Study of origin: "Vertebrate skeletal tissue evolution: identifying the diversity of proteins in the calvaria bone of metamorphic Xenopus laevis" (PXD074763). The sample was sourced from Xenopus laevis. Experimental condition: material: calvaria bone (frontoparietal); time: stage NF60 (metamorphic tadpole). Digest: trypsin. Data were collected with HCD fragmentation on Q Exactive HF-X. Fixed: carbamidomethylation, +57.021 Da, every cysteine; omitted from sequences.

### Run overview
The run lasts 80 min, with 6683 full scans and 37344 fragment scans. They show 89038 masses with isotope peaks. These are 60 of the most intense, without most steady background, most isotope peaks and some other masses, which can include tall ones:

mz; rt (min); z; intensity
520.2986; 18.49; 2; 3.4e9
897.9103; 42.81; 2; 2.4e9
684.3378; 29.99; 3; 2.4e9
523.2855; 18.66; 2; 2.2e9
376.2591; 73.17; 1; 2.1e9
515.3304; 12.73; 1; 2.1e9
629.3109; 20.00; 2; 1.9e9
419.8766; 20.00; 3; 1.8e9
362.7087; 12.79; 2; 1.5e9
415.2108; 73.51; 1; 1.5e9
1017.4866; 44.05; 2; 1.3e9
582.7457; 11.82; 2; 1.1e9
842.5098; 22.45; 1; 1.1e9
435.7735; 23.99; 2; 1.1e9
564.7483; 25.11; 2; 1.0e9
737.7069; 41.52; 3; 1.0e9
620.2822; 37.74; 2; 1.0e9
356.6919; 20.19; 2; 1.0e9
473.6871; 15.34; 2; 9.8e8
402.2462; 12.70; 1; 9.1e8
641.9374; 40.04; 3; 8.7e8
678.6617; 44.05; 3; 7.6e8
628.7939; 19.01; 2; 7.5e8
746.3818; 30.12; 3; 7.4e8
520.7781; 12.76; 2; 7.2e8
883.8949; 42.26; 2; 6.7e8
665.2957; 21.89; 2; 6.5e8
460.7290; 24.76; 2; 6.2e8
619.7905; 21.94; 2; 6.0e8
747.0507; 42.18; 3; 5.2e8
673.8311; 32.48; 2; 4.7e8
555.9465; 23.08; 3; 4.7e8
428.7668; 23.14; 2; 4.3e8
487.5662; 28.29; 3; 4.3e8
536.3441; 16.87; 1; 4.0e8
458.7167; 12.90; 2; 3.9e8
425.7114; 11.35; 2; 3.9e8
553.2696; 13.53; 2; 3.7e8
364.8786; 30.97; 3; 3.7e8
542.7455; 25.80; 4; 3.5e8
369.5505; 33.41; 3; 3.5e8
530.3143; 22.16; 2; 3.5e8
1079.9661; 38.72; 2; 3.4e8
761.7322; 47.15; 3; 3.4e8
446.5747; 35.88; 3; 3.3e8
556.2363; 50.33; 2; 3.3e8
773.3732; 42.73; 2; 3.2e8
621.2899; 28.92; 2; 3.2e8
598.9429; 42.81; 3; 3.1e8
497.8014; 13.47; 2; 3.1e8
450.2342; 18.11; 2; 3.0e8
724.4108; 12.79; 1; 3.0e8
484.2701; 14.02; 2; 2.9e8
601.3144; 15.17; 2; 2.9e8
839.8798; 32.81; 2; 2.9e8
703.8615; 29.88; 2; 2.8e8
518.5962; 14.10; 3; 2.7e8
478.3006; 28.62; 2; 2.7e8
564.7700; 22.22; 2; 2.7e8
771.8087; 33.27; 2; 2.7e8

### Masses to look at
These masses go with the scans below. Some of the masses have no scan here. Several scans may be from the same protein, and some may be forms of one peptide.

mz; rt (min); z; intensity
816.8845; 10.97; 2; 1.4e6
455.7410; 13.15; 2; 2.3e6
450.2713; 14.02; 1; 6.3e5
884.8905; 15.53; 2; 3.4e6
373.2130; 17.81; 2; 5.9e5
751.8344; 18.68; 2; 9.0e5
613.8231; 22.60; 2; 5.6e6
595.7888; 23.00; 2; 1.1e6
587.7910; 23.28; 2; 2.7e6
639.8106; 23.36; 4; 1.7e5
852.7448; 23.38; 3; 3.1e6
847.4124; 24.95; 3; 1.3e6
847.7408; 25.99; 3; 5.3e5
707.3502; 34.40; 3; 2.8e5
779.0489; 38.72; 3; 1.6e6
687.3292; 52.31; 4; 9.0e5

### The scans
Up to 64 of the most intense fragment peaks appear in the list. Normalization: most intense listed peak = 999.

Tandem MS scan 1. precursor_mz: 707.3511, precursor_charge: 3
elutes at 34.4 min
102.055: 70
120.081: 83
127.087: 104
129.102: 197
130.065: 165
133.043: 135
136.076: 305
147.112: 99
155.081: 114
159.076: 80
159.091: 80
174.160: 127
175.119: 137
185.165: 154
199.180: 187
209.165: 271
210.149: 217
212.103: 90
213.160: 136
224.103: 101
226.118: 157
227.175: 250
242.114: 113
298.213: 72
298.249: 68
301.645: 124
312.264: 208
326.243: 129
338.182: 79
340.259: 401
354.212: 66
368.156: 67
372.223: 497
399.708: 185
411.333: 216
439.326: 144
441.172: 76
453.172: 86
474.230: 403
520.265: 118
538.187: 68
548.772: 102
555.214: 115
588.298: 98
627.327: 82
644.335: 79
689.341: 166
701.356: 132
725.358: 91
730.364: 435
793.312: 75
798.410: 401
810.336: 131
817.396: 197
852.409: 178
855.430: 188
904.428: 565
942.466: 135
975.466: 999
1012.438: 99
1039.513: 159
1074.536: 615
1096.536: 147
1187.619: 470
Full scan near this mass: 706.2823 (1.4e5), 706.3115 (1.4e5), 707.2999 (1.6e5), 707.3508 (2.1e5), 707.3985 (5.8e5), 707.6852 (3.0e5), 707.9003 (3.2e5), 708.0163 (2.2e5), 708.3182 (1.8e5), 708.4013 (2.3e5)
Ranked matches:
- GEP[Oxidation]GAAGLNGALGPSGPGGIP[Oxidation]GER: very weak
Protein: Fibrillar collagen NC1 domain-containing protein (XELAEV_18032976mg, A0A974HDI8), if the peptide is right
Peak labels:
y(4): 474.230
y(8): 798.410
y(9): 855.430
y(8)(2+): 399.708
y(11): 1039.513
y(12): 1096.536
y(1): 175.119
y(10): 942.466
y(7): 701.356
y(11)(2+): 520.265
y(12)(2+): 548.772
a(2): 159.076
y(6): 644.335
Imm-E: 102.055

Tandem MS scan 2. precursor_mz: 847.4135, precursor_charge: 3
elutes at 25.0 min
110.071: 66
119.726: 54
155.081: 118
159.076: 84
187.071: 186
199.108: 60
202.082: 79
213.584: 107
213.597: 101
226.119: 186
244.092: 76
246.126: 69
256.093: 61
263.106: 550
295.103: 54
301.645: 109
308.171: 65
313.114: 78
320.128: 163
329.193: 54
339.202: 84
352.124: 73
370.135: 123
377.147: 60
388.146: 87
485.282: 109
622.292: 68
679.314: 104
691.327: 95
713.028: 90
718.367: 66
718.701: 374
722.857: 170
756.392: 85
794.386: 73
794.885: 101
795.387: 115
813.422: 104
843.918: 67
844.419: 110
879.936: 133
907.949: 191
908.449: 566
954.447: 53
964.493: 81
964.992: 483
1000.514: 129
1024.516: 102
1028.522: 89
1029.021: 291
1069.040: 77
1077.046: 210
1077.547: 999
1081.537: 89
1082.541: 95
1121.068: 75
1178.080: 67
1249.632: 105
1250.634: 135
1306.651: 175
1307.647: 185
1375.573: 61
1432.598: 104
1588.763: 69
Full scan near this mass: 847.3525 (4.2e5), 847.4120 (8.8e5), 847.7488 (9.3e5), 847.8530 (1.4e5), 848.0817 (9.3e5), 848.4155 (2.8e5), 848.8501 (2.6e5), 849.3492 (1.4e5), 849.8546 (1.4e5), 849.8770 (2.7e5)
Ranked matches:
- GEGGSPGALGAVGSHGPAGPNGPAGTTGPR: very strong
Protein: Fibrillar collagen NC1 domain-containing protein (XELAEV_18032976mg, A0A974HDI8)
Peak labels:
y(25)(2+): 1077.046
y(21)(2+): 907.949
int(PGA): 226.119
b(2): 187.071
y(15) 13C: 1307.647
y(15): 1306.651
y(14) 13C: 1250.634
b(5)-H2O: 370.135
y(18)(2+) 13C2: 795.387
y(19)(2+) 13C: 844.419
y(14): 1249.632
y(9): 813.422
y(11): 1024.516
y(18)(2+) 13C: 794.885
y(12) 13C: 1082.541
y(12): 1081.537
y(24)(2+): 1028.522
b(5): 388.146
a(2): 159.076
int(PGAL): 339.202
y(22)(2+): 964.493
int(GGS): 202.082
b(3): 244.092
y(18)(2+): 794.386
y(19)(2+): 843.918
Imm-H: 110.071
y(3): 329.193

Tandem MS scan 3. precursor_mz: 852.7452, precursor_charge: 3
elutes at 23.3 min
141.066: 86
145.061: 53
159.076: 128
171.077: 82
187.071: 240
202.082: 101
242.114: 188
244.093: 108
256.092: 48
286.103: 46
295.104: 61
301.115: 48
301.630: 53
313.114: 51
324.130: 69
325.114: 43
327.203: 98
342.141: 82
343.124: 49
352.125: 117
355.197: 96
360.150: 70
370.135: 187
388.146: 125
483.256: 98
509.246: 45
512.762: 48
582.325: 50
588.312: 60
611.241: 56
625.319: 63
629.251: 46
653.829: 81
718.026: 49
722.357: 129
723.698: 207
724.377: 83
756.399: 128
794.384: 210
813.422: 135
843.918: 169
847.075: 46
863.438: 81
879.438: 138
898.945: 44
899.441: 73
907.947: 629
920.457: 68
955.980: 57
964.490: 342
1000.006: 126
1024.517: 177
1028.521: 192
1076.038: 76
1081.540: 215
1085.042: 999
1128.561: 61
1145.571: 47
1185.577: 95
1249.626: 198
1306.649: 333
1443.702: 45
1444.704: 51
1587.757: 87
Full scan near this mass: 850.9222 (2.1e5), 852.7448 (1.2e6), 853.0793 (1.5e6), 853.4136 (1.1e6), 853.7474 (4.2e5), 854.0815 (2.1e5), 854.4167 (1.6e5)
Relative to scan 2, this peptide measures about 16.00 Da heavier. Shared peaks include that scan's y(12), y(14), y(15), y(18)(2+), y(19)(2+), y(21)(2+), y(22)(2+) and y(24)(2+). Moved by the same mass, divided by the ion's charge: scan 2's y(25)(2+) to 1085.042.
Ranked matches:
- GEGGSP[Oxidation]GALGAVGSHGPAGPNGPAGTTGPR: strong
Protein: Fibrillar collagen NC1 domain-containing protein (XELAEV_18032976mg, A0A974HDI8)
Peak labels:
y(25)(2+): 1085.042
y(21)(2+): 907.947
y(22)(2+): 964.490
y(15): 1306.649
b(2): 187.071
y(12): 1081.540
y(18)(2+): 794.384
y(14): 1249.626
y(24)(2+): 1028.521
int(P[Oxidation]GA): 242.114
b(5)-H2O: 370.135
y(11): 1024.517
y(19)(2+): 843.918
y(20)(2+): 879.438
y(9): 813.422
y(16)(2+): 722.357
y(8): 756.399
a(2): 159.076
y(23)(2+): 1000.006
b(5): 388.146
b(3): 244.093
int(GGS): 202.082
int(P[Oxidation]GALGA): 483.256
int(P[Oxidation]GAL): 355.197
y(28)(2+): 1185.577
y(18): 1587.757
int(P[Oxidation]G): 171.077
y(15)(2+): 653.829
y(25)-H2O(2+): 1076.038
y(21)-NH3(2+): 899.441
a(5): 360.150
y(14)(2+): 625.319
y(26)(2+): 1128.561
y(6): 588.312
y(22)-NH3(2+): 955.980
b(8)-H2O: 611.241
int(GS): 145.061
y(16) 13C: 1444.704
y(11)(2+): 512.762
b(4): 301.115
b(8): 629.251
precursor-NH3(3+): 847.075
y(16): 1443.702
y(21)-H2O(2+): 898.945

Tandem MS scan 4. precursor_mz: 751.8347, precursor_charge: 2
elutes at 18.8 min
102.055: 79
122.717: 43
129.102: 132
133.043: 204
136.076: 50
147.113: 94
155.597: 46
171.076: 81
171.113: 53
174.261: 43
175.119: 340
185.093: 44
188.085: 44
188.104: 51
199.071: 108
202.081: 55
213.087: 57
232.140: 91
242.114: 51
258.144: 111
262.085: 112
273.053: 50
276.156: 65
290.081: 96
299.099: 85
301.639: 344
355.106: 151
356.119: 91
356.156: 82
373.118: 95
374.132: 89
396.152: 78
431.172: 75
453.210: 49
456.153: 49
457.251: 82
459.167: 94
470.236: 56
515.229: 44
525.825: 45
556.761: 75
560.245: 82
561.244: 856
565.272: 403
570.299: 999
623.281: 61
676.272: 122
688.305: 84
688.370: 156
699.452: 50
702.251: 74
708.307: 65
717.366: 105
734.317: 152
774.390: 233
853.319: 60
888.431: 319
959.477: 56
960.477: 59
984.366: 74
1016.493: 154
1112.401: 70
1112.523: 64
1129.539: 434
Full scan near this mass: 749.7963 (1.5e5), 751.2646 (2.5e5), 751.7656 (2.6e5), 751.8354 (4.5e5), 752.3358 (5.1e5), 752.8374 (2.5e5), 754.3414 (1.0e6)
Ranked matches:
- GDGGSP[Oxidation]GANGFP[Oxidation]GPAGR: moderate
Protein: Fibrillar collagen NC1 domain-containing protein (XELAEV_18032976mg, A0A974HDI8), if the peptide is right
Peak labels:
y(6): 570.299
y(12): 1129.539
y(12)(2+): 565.272
y(1): 175.119
y(9): 888.431
y(8): 774.390
y(11): 1016.493
y(7): 717.366
y(2): 232.140
b(5)-H2O: 356.119
b(5): 374.132
y(5): 457.251
int(P[Oxidation]GAN): 356.156
int(P[Oxidation]GANGF): 560.245
int(P[Oxidation]G): 171.076
y(12)-NH3(2+): 556.761
y(10) 13C: 960.477
y(10): 959.477
a(3): 202.081
int(P[Oxidation]GA): 242.114

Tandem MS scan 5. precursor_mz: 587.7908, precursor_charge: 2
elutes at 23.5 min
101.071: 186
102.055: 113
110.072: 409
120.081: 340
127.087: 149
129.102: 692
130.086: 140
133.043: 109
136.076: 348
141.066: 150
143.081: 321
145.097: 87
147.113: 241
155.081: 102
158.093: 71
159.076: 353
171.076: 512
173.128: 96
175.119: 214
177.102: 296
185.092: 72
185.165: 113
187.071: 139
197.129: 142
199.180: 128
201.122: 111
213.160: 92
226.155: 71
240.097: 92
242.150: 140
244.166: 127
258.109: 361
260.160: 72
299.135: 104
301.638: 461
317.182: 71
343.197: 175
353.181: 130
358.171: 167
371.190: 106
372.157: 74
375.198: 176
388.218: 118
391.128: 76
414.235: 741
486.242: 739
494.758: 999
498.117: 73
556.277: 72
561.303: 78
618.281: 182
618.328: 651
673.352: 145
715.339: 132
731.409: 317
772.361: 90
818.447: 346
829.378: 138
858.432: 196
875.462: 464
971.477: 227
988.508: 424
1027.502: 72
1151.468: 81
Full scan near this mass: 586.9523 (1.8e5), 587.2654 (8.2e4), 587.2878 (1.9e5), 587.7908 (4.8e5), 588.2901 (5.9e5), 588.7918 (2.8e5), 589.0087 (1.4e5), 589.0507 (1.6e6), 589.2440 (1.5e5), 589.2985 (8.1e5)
Ranked matches:
- GEP[Oxidation]GSIGFP[Oxidation]GPK: weak
- GEP[Oxidation]GSIGFPGP[Oxidation]K: very weak
Protein: Fibrillar collagen NC1 domain-containing protein (XELAEV_18032976mg, A0A974HDI8), if the peptide is right
Peak labels (top candidate):
y(10)(2+): 494.758
y(4): 414.235
y(10)-NH3(2+): 486.242
y(1)-H2O: 129.102
y(6): 618.328
int(P[Oxidation]G): 171.076
y(9): 875.462
y(10): 988.508
int(P[Oxidation]GS): 258.109
a(2): 159.076
y(8): 818.447
Imm-F: 120.081
int(P[Oxidation]G-CO): 143.081
y(7): 731.409
y(1): 147.113
y(10)-NH3: 971.477
y(9)-NH3: 858.432
int(GP-CO): 127.087
y(1)-NH3: 130.086
b(2): 187.071
y(2): 244.166
Imm-E: 102.055
int(SI): 201.122
int(P[Oxidation]GSI): 371.190
int(GP): 155.081
int(SI-CO): 173.128
int(P[Oxidation]GS-H2O): 240.097
y(5): 561.303
y(2)-H2O: 226.155

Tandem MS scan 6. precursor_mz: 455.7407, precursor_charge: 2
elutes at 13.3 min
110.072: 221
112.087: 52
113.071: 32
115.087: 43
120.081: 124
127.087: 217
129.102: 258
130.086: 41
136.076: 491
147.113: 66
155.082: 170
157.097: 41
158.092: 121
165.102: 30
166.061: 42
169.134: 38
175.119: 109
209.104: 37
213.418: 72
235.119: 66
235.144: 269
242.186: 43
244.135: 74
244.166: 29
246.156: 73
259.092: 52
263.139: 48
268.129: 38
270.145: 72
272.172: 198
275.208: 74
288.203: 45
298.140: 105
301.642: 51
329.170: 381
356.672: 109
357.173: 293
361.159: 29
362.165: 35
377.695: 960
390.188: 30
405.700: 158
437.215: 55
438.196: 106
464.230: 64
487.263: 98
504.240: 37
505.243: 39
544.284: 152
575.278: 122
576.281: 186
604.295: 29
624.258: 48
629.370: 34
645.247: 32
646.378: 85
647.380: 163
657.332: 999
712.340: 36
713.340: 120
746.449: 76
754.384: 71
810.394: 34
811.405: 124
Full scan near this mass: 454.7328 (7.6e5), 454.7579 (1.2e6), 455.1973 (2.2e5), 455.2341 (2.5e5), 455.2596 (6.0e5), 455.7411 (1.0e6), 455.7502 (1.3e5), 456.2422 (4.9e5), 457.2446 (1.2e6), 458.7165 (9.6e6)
Ranked matches:
- VGPP[Oxidation]GPAGSR: moderate
Protein: Fibrillar collagen NC1 domain-containing protein (XELAEV_18032976mg, A0A974HDI8), if the peptide is right
Peak labels:
y(7): 657.332
y(8)(2+): 377.695
y(7)(2+): 329.170
a(2): 129.102
int(GP-CO): 127.087
int(GP): 155.082
y(6): 544.284
y(9): 811.405
y(1)-NH3: 158.092
y(1): 175.119
y(5): 487.263
y(5)(2+): 244.135
y(8): 754.384
Imm-R-NH3: 112.087
b(2): 157.097
int(GPP[Oxidation]): 268.129

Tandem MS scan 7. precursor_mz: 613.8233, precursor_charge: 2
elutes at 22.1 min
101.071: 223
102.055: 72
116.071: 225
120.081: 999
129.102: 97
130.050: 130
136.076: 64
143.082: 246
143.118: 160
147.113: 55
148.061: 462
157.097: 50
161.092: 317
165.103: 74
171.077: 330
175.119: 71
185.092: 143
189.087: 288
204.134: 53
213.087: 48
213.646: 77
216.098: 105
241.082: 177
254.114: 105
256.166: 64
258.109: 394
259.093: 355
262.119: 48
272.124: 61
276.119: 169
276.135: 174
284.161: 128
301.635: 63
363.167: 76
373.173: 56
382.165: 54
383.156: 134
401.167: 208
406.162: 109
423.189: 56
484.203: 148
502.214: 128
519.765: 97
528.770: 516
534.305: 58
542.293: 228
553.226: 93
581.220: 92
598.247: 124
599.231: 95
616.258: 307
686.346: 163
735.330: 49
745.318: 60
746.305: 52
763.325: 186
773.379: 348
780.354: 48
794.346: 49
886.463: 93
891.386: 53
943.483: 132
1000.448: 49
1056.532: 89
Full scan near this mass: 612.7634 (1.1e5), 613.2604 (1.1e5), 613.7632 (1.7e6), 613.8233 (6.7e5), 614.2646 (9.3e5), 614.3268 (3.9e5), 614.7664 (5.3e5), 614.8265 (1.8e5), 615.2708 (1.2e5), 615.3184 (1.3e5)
Ranked matches:
- GLP[Oxidation]GLSGSP[Oxidation]GPAGK: moderate
Protein: Fibrillar collagen NC1 domain-containing protein (XELAEV_18032976mg, A0A974HDI8), if the peptide is right
Peak labels:
y(12)(2+): 528.770
int(GSP[Oxidation]): 258.109
y(9): 773.379
y(6): 542.293
y(8): 686.346
a(2): 143.118
y(11): 943.483
b(3): 284.161
y(1)-H2O: 129.102
y(12)-H2O(2+): 519.765
y(10): 886.463
y(12): 1056.532
a(3): 256.166
y(1): 147.113
y(2): 204.134

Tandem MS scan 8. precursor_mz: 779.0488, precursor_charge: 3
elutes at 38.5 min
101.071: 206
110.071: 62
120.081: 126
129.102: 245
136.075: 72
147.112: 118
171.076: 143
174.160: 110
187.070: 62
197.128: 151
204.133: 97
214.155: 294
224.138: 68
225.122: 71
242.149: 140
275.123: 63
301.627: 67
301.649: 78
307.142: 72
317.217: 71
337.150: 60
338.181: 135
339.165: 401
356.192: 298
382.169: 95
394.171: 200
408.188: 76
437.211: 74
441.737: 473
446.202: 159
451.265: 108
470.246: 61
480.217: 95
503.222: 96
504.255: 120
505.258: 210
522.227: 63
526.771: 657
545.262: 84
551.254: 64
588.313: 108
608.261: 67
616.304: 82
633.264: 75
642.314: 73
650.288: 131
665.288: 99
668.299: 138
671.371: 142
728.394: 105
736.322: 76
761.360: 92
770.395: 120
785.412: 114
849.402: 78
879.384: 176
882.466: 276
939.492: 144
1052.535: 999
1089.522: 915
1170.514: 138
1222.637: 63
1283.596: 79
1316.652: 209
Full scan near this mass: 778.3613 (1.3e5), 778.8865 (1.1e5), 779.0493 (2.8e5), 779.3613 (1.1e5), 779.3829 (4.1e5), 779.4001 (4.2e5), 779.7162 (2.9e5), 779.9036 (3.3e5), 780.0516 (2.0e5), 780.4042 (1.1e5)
Ranked matches:
- GEQGPAGAP[Oxidation]GFQGLP[Oxidation]GPGGPAGELGK: moderate
Protein: Fibrillar collagen NC1 domain-containing protein (XELAEV_18032976mg, A0A974HDI8), if the peptide is right
Peak labels:
y(12): 1052.535
y(12)(2+): 526.771
y(10)(2+): 441.737
y(10): 882.466
y(1)-H2O: 129.102
Imm-Q: 101.071
int(P[Oxidation]GFQ): 446.202
y(11): 939.492
int(P[Oxidation]G): 171.076
y(7): 671.371
b(8): 668.299
b(13): 1170.514
b(8)-H2O: 650.288
Imm-F: 120.081
y(1): 147.112
y(9): 785.412
y(8): 728.394
y(2): 204.133
int(P[Oxidation]GFQG): 503.222
int(P[Oxidation]GPGG): 382.169
int(P[Oxidation]GFQGL): 616.304
b(14): 1283.596
int(PGGPAG): 437.211
y(3): 317.217
b(6)-H2O: 522.227
y(14): 1222.637
b(2): 187.070
y(11)(2+): 470.246

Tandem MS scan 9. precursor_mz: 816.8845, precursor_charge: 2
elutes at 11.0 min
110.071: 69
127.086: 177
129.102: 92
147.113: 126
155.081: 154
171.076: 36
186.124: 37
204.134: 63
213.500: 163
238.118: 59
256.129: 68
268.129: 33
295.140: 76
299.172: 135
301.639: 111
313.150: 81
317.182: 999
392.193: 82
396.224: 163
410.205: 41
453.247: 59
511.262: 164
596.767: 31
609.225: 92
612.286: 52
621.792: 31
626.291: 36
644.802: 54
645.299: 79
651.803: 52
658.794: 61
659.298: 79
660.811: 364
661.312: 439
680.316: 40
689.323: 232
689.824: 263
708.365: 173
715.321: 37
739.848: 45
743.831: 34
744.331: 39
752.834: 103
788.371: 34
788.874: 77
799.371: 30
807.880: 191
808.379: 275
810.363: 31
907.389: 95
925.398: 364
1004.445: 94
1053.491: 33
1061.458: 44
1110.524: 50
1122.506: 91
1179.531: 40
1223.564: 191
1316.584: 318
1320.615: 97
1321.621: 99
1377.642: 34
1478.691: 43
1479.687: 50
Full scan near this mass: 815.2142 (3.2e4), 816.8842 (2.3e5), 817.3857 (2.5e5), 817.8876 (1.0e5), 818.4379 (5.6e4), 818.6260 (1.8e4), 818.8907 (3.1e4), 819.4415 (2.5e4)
Ranked matches:
- GPTGPP[Oxidation]GKP[Oxidation]GEDGHP[Oxidation]GK: moderate
Protein: Fibrillar collagen NC1 domain-containing protein (XELAEV_18032976mg, A0A974HDI8), if the peptide is right
Peak labels:
y(3): 317.182
y(13)(2+) 13C: 661.312
y(9): 925.398
y(13)(2+): 660.811
b(14): 1316.584
precursor-NH3(2+): 808.379
y(14)(2+) 13C: 689.824
y(14)(2+): 689.323
precursor-H2O(2+): 807.880
y(12): 1223.564
a(2): 127.086
b(8): 708.365
y(5): 511.262
int(PP[Oxidation]GK): 396.224
b(2): 155.081
y(3)-H2O: 299.172
y(1): 147.113
y(13) 13C: 1321.621
y(13): 1320.615
y(9)-H2O: 907.389
int(P[Oxidation]GEDGH): 609.225
y(1)-H2O: 129.102
b(12): 1122.506
b(5)-H2O: 392.193
b(4): 313.150
b(14)(2+) 13C: 659.298
b(4)-H2O: 295.140
Imm-H: 110.071
b(3): 256.129
y(2): 204.134
b(14)(2+): 658.794
b(3)-H2O: 238.118
y(13)-H2O(2+): 651.803
y(12)(2+): 612.286
y(11): 1110.524
y(15) 13C: 1479.687
y(15)(2+): 739.848
y(15): 1478.691
b(5): 410.205
b(13): 1179.531
y(14)-H2O(2+): 680.316
b(16)(2+) 13C: 744.331
y(2)-H2O: 186.124
b(15)(2+): 715.321
int(P[Oxidation]G): 171.076
y(6): 626.291
y(14): 1377.642
b(16)(2+): 743.831
y(16)(2+): 788.371
y(10): 1053.491
int(GPP[Oxidation]): 268.129

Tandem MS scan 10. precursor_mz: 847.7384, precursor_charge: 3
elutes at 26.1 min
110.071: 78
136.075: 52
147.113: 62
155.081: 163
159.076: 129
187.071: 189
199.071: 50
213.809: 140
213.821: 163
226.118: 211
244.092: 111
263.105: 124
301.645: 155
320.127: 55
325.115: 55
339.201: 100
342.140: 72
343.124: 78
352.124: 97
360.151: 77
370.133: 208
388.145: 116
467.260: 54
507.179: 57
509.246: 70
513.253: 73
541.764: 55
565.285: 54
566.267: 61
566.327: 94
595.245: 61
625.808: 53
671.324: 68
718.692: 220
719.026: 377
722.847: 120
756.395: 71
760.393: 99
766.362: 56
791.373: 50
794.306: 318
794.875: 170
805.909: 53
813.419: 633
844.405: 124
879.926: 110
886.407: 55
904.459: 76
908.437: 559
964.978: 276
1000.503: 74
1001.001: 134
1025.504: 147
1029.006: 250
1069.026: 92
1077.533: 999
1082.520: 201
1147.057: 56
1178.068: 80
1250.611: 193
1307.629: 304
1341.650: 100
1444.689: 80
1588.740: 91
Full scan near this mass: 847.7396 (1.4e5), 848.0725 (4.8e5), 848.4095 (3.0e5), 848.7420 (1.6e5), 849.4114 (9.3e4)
Relative to scan 2, this peptide measures about 0.97 Da heavier. Shared peaks include scan 2's b(2), b(3), b(5) and y(9). Shifted by that mass, divided by the ion's charge: scan 2's y(11) to 1025.504, y(12) to 1082.520, y(14) to 1250.611, y(15) to 1307.629, y(18)(2+) to 794.875.
Ranked matches:
- GEGGSPGALGAVGSHGPAGPN[Deamidated]GPAGTTGPR: very strong
Protein: Fibrillar collagen NC1 domain-containing protein (XELAEV_18032976mg, A0A974HDI8)
Peak labels:
y(25)(2+): 1077.533
y(9): 813.419
y(21)(2+): 908.437
y(15): 1307.629
y(22)(2+): 964.978
y(24)(2+): 1029.006
int(PGA): 226.118
b(5)-H2O: 370.133
y(12): 1082.520
y(14): 1250.611
b(2): 187.071
y(18)(2+): 794.875
int(PG): 155.081
y(11): 1025.504
y(23)(2+) 13C: 1001.001
a(2): 159.076
y(19)(2+): 844.405
y(16)(2+): 722.847
b(5): 388.145
b(3): 244.092
y(20)(2+): 879.926
int(PGAL): 339.201
y(25)-NH3(2+): 1069.026
y(18): 1588.740
y(28)(2+): 1178.068
y(16): 1444.689
Imm-H: 110.071
a(5): 360.151
y(23)(2+): 1000.503
y(11)(2+): 513.253
y(8): 756.395
b(8)-H2O: 595.245
y(17)(2+): 766.362
y(12)(2+): 541.764
int(PGALGA): 467.260
y(14)(2+): 625.808

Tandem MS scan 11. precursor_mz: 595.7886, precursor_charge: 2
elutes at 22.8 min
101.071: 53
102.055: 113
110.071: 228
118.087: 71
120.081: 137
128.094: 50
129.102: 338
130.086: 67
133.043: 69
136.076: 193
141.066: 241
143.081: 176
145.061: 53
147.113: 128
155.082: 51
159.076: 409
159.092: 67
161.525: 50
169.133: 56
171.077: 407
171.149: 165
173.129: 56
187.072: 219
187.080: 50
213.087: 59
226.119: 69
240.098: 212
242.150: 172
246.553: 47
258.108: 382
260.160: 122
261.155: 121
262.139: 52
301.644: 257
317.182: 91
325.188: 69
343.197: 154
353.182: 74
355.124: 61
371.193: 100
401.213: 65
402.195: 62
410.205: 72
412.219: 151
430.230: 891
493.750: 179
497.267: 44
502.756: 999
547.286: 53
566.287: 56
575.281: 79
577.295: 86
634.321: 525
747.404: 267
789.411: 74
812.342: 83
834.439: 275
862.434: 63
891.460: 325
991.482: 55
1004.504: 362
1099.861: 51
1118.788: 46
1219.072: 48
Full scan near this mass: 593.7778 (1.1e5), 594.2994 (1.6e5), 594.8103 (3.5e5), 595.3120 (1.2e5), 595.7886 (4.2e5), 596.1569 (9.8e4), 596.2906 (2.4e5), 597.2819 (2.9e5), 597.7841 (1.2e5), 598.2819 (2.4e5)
Ranked matches:
- GEP[Oxidation]GSIGFP[Oxidation]GP[Oxidation]K: strong
Protein: Fibrillar collagen NC1 domain-containing protein (XELAEV_18032976mg, A0A974HDI8)
Peak labels:
y(10)(2+): 502.756
y(4): 430.230
y(6): 634.321
a(2): 159.076
int(P[Oxidation]G): 171.077
int(P[Oxidation]GS): 258.108
y(10): 1004.504
y(1)-H2O: 129.102
y(9): 891.460
y(8): 834.439
y(7): 747.404
b(2): 187.072
int(P[Oxidation]GS-H2O): 240.098
y(10)-H2O(2+): 493.750
int(P[Oxidation]G-CO): 143.081
y(2)-H2O: 242.150
y(4)-H2O: 412.219
Imm-F: 120.081
y(1): 147.113
y(2): 260.160
Imm-E: 102.055
int(P[Oxidation]GSI): 371.193
y(3): 317.182
y(5): 577.295
int(P[Oxidation]GSIGF): 575.281
y(1)-NH3: 130.086
int(GS): 145.061

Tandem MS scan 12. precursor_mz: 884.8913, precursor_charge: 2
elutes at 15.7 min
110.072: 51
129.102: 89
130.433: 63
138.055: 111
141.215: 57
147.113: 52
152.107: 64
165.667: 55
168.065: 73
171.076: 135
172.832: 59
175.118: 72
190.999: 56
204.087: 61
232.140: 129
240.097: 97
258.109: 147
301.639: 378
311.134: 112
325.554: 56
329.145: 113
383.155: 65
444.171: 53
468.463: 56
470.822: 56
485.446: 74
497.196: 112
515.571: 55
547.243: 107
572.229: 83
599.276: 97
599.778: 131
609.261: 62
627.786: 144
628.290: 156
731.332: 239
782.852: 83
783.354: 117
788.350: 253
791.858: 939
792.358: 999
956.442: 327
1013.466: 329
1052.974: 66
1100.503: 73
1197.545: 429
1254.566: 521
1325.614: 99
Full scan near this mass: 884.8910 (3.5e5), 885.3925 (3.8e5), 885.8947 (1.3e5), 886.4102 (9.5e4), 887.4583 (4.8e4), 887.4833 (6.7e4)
Ranked matches:
- GEP[Oxidation]GSAGPSGPAGPSGEEGR: moderate
Protein: Fibrillar collagen NC1 domain-containing protein (XELAEV_18032976mg, A0A974HDI8), if the peptide is right
Peak labels:
y(18)(2+) 13C: 792.358
y(18)(2+): 791.858
y(14): 1254.566
y(13): 1197.545
y(11): 1013.466
y(10): 956.442
y(8): 788.350
y(7): 731.332
y(14)(2+) 13C: 628.290
int(P[Oxidation]GS): 258.109
y(14)(2+): 627.786
int(P[Oxidation]G): 171.076
y(13)(2+) 13C: 599.778
y(2): 232.140
y(18)-H2O(2+) 13C: 783.354
int(P[Oxidation]GSA): 329.145
b(6)-H2O: 497.196
y(5): 547.243
y(15): 1325.614
int(P[Oxidation]GS-H2O): 240.097
y(13)(2+): 599.276
b(7): 572.229
y(18)-H2O(2+): 782.852
y(12): 1100.503
y(1): 175.118
b(5): 444.171

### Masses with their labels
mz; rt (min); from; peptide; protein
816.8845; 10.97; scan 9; GPTGPP[Oxidation]GKP[Oxidation]GEDGHP[Oxidation]GK (uncertain); Fibrillar collagen NC1 domain-containing protein (A0A974HDI8), if the peptide is right
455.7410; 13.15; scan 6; VGPP[Oxidation]GPAGSR (uncertain); Fibrillar collagen NC1 domain-containing protein (A0A974HDI8), if the peptide is right
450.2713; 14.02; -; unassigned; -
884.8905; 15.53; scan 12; GEP[Oxidation]GSAGPSGPAGPSGEEGR (uncertain); Fibrillar collagen NC1 domain-containing protein (A0A974HDI8), if the peptide is right
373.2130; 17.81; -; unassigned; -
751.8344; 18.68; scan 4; GDGGSP[Oxidation]GANGFP[Oxidation]GPAGR (uncertain); Fibrillar collagen NC1 domain-containing protein (A0A974HDI8), if the peptide is right
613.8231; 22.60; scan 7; GLP[Oxidation]GLSGSP[Oxidation]GPAGK (uncertain); Fibrillar collagen NC1 domain-containing protein (A0A974HDI8), if the peptide is right
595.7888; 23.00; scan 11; GEP[Oxidation]GSIGFP[Oxidation]GP[Oxidation]K; Fibrillar collagen NC1 domain-containing protein (A0A974HDI8)
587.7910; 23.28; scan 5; GEP[Oxidation]GSIGFP[Oxidation]GPK (uncertain); Fibrillar collagen NC1 domain-containing protein (A0A974HDI8), if the peptide is right
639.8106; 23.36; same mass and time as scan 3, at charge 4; GEGGSP[Oxidation]GALGAVGSHGPAGPNGPAGTTGPR; Fibrillar collagen NC1 domain-containing protein (A0A974HDI8)
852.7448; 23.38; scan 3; GEGGSP[Oxidation]GALGAVGSHGPAGPNGPAGTTGPR; Fibrillar collagen NC1 domain-containing protein (A0A974HDI8)
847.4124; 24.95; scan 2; GEGGSPGALGAVGSHGPAGPNGPAGTTGPR; Fibrillar collagen NC1 domain-containing protein (A0A974HDI8)
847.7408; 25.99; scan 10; GEGGSPGALGAVGSHGPAGPN[Deamidated]GPAGTTGPR; Fibrillar collagen NC1 domain-containing protein (A0A974HDI8)
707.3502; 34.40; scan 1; GEP[Oxidation]GAAGLNGALGPSGPGGIP[Oxidation]GER (only a guess); Fibrillar collagen NC1 domain-containing protein (A0A974HDI8), if the peptide is right
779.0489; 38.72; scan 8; GEQGPAGAP[Oxidation]GFQGLP[Oxidation]GPGGPAGELGK (uncertain); Fibrillar collagen NC1 domain-containing protein (A0A974HDI8), if the peptide is right
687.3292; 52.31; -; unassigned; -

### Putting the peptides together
- Scans 2, 3, 10 and 11: 2 peptides of Fibrillar collagen NC1 domain-containing protein (XELAEV_18032976mg, A0A974HDI8). These scans cover residues 495-506 and 756-785 of its 1371 residues. Scans 1, 4, 5, 6, 7, 8, 9 and 12 may belong here too.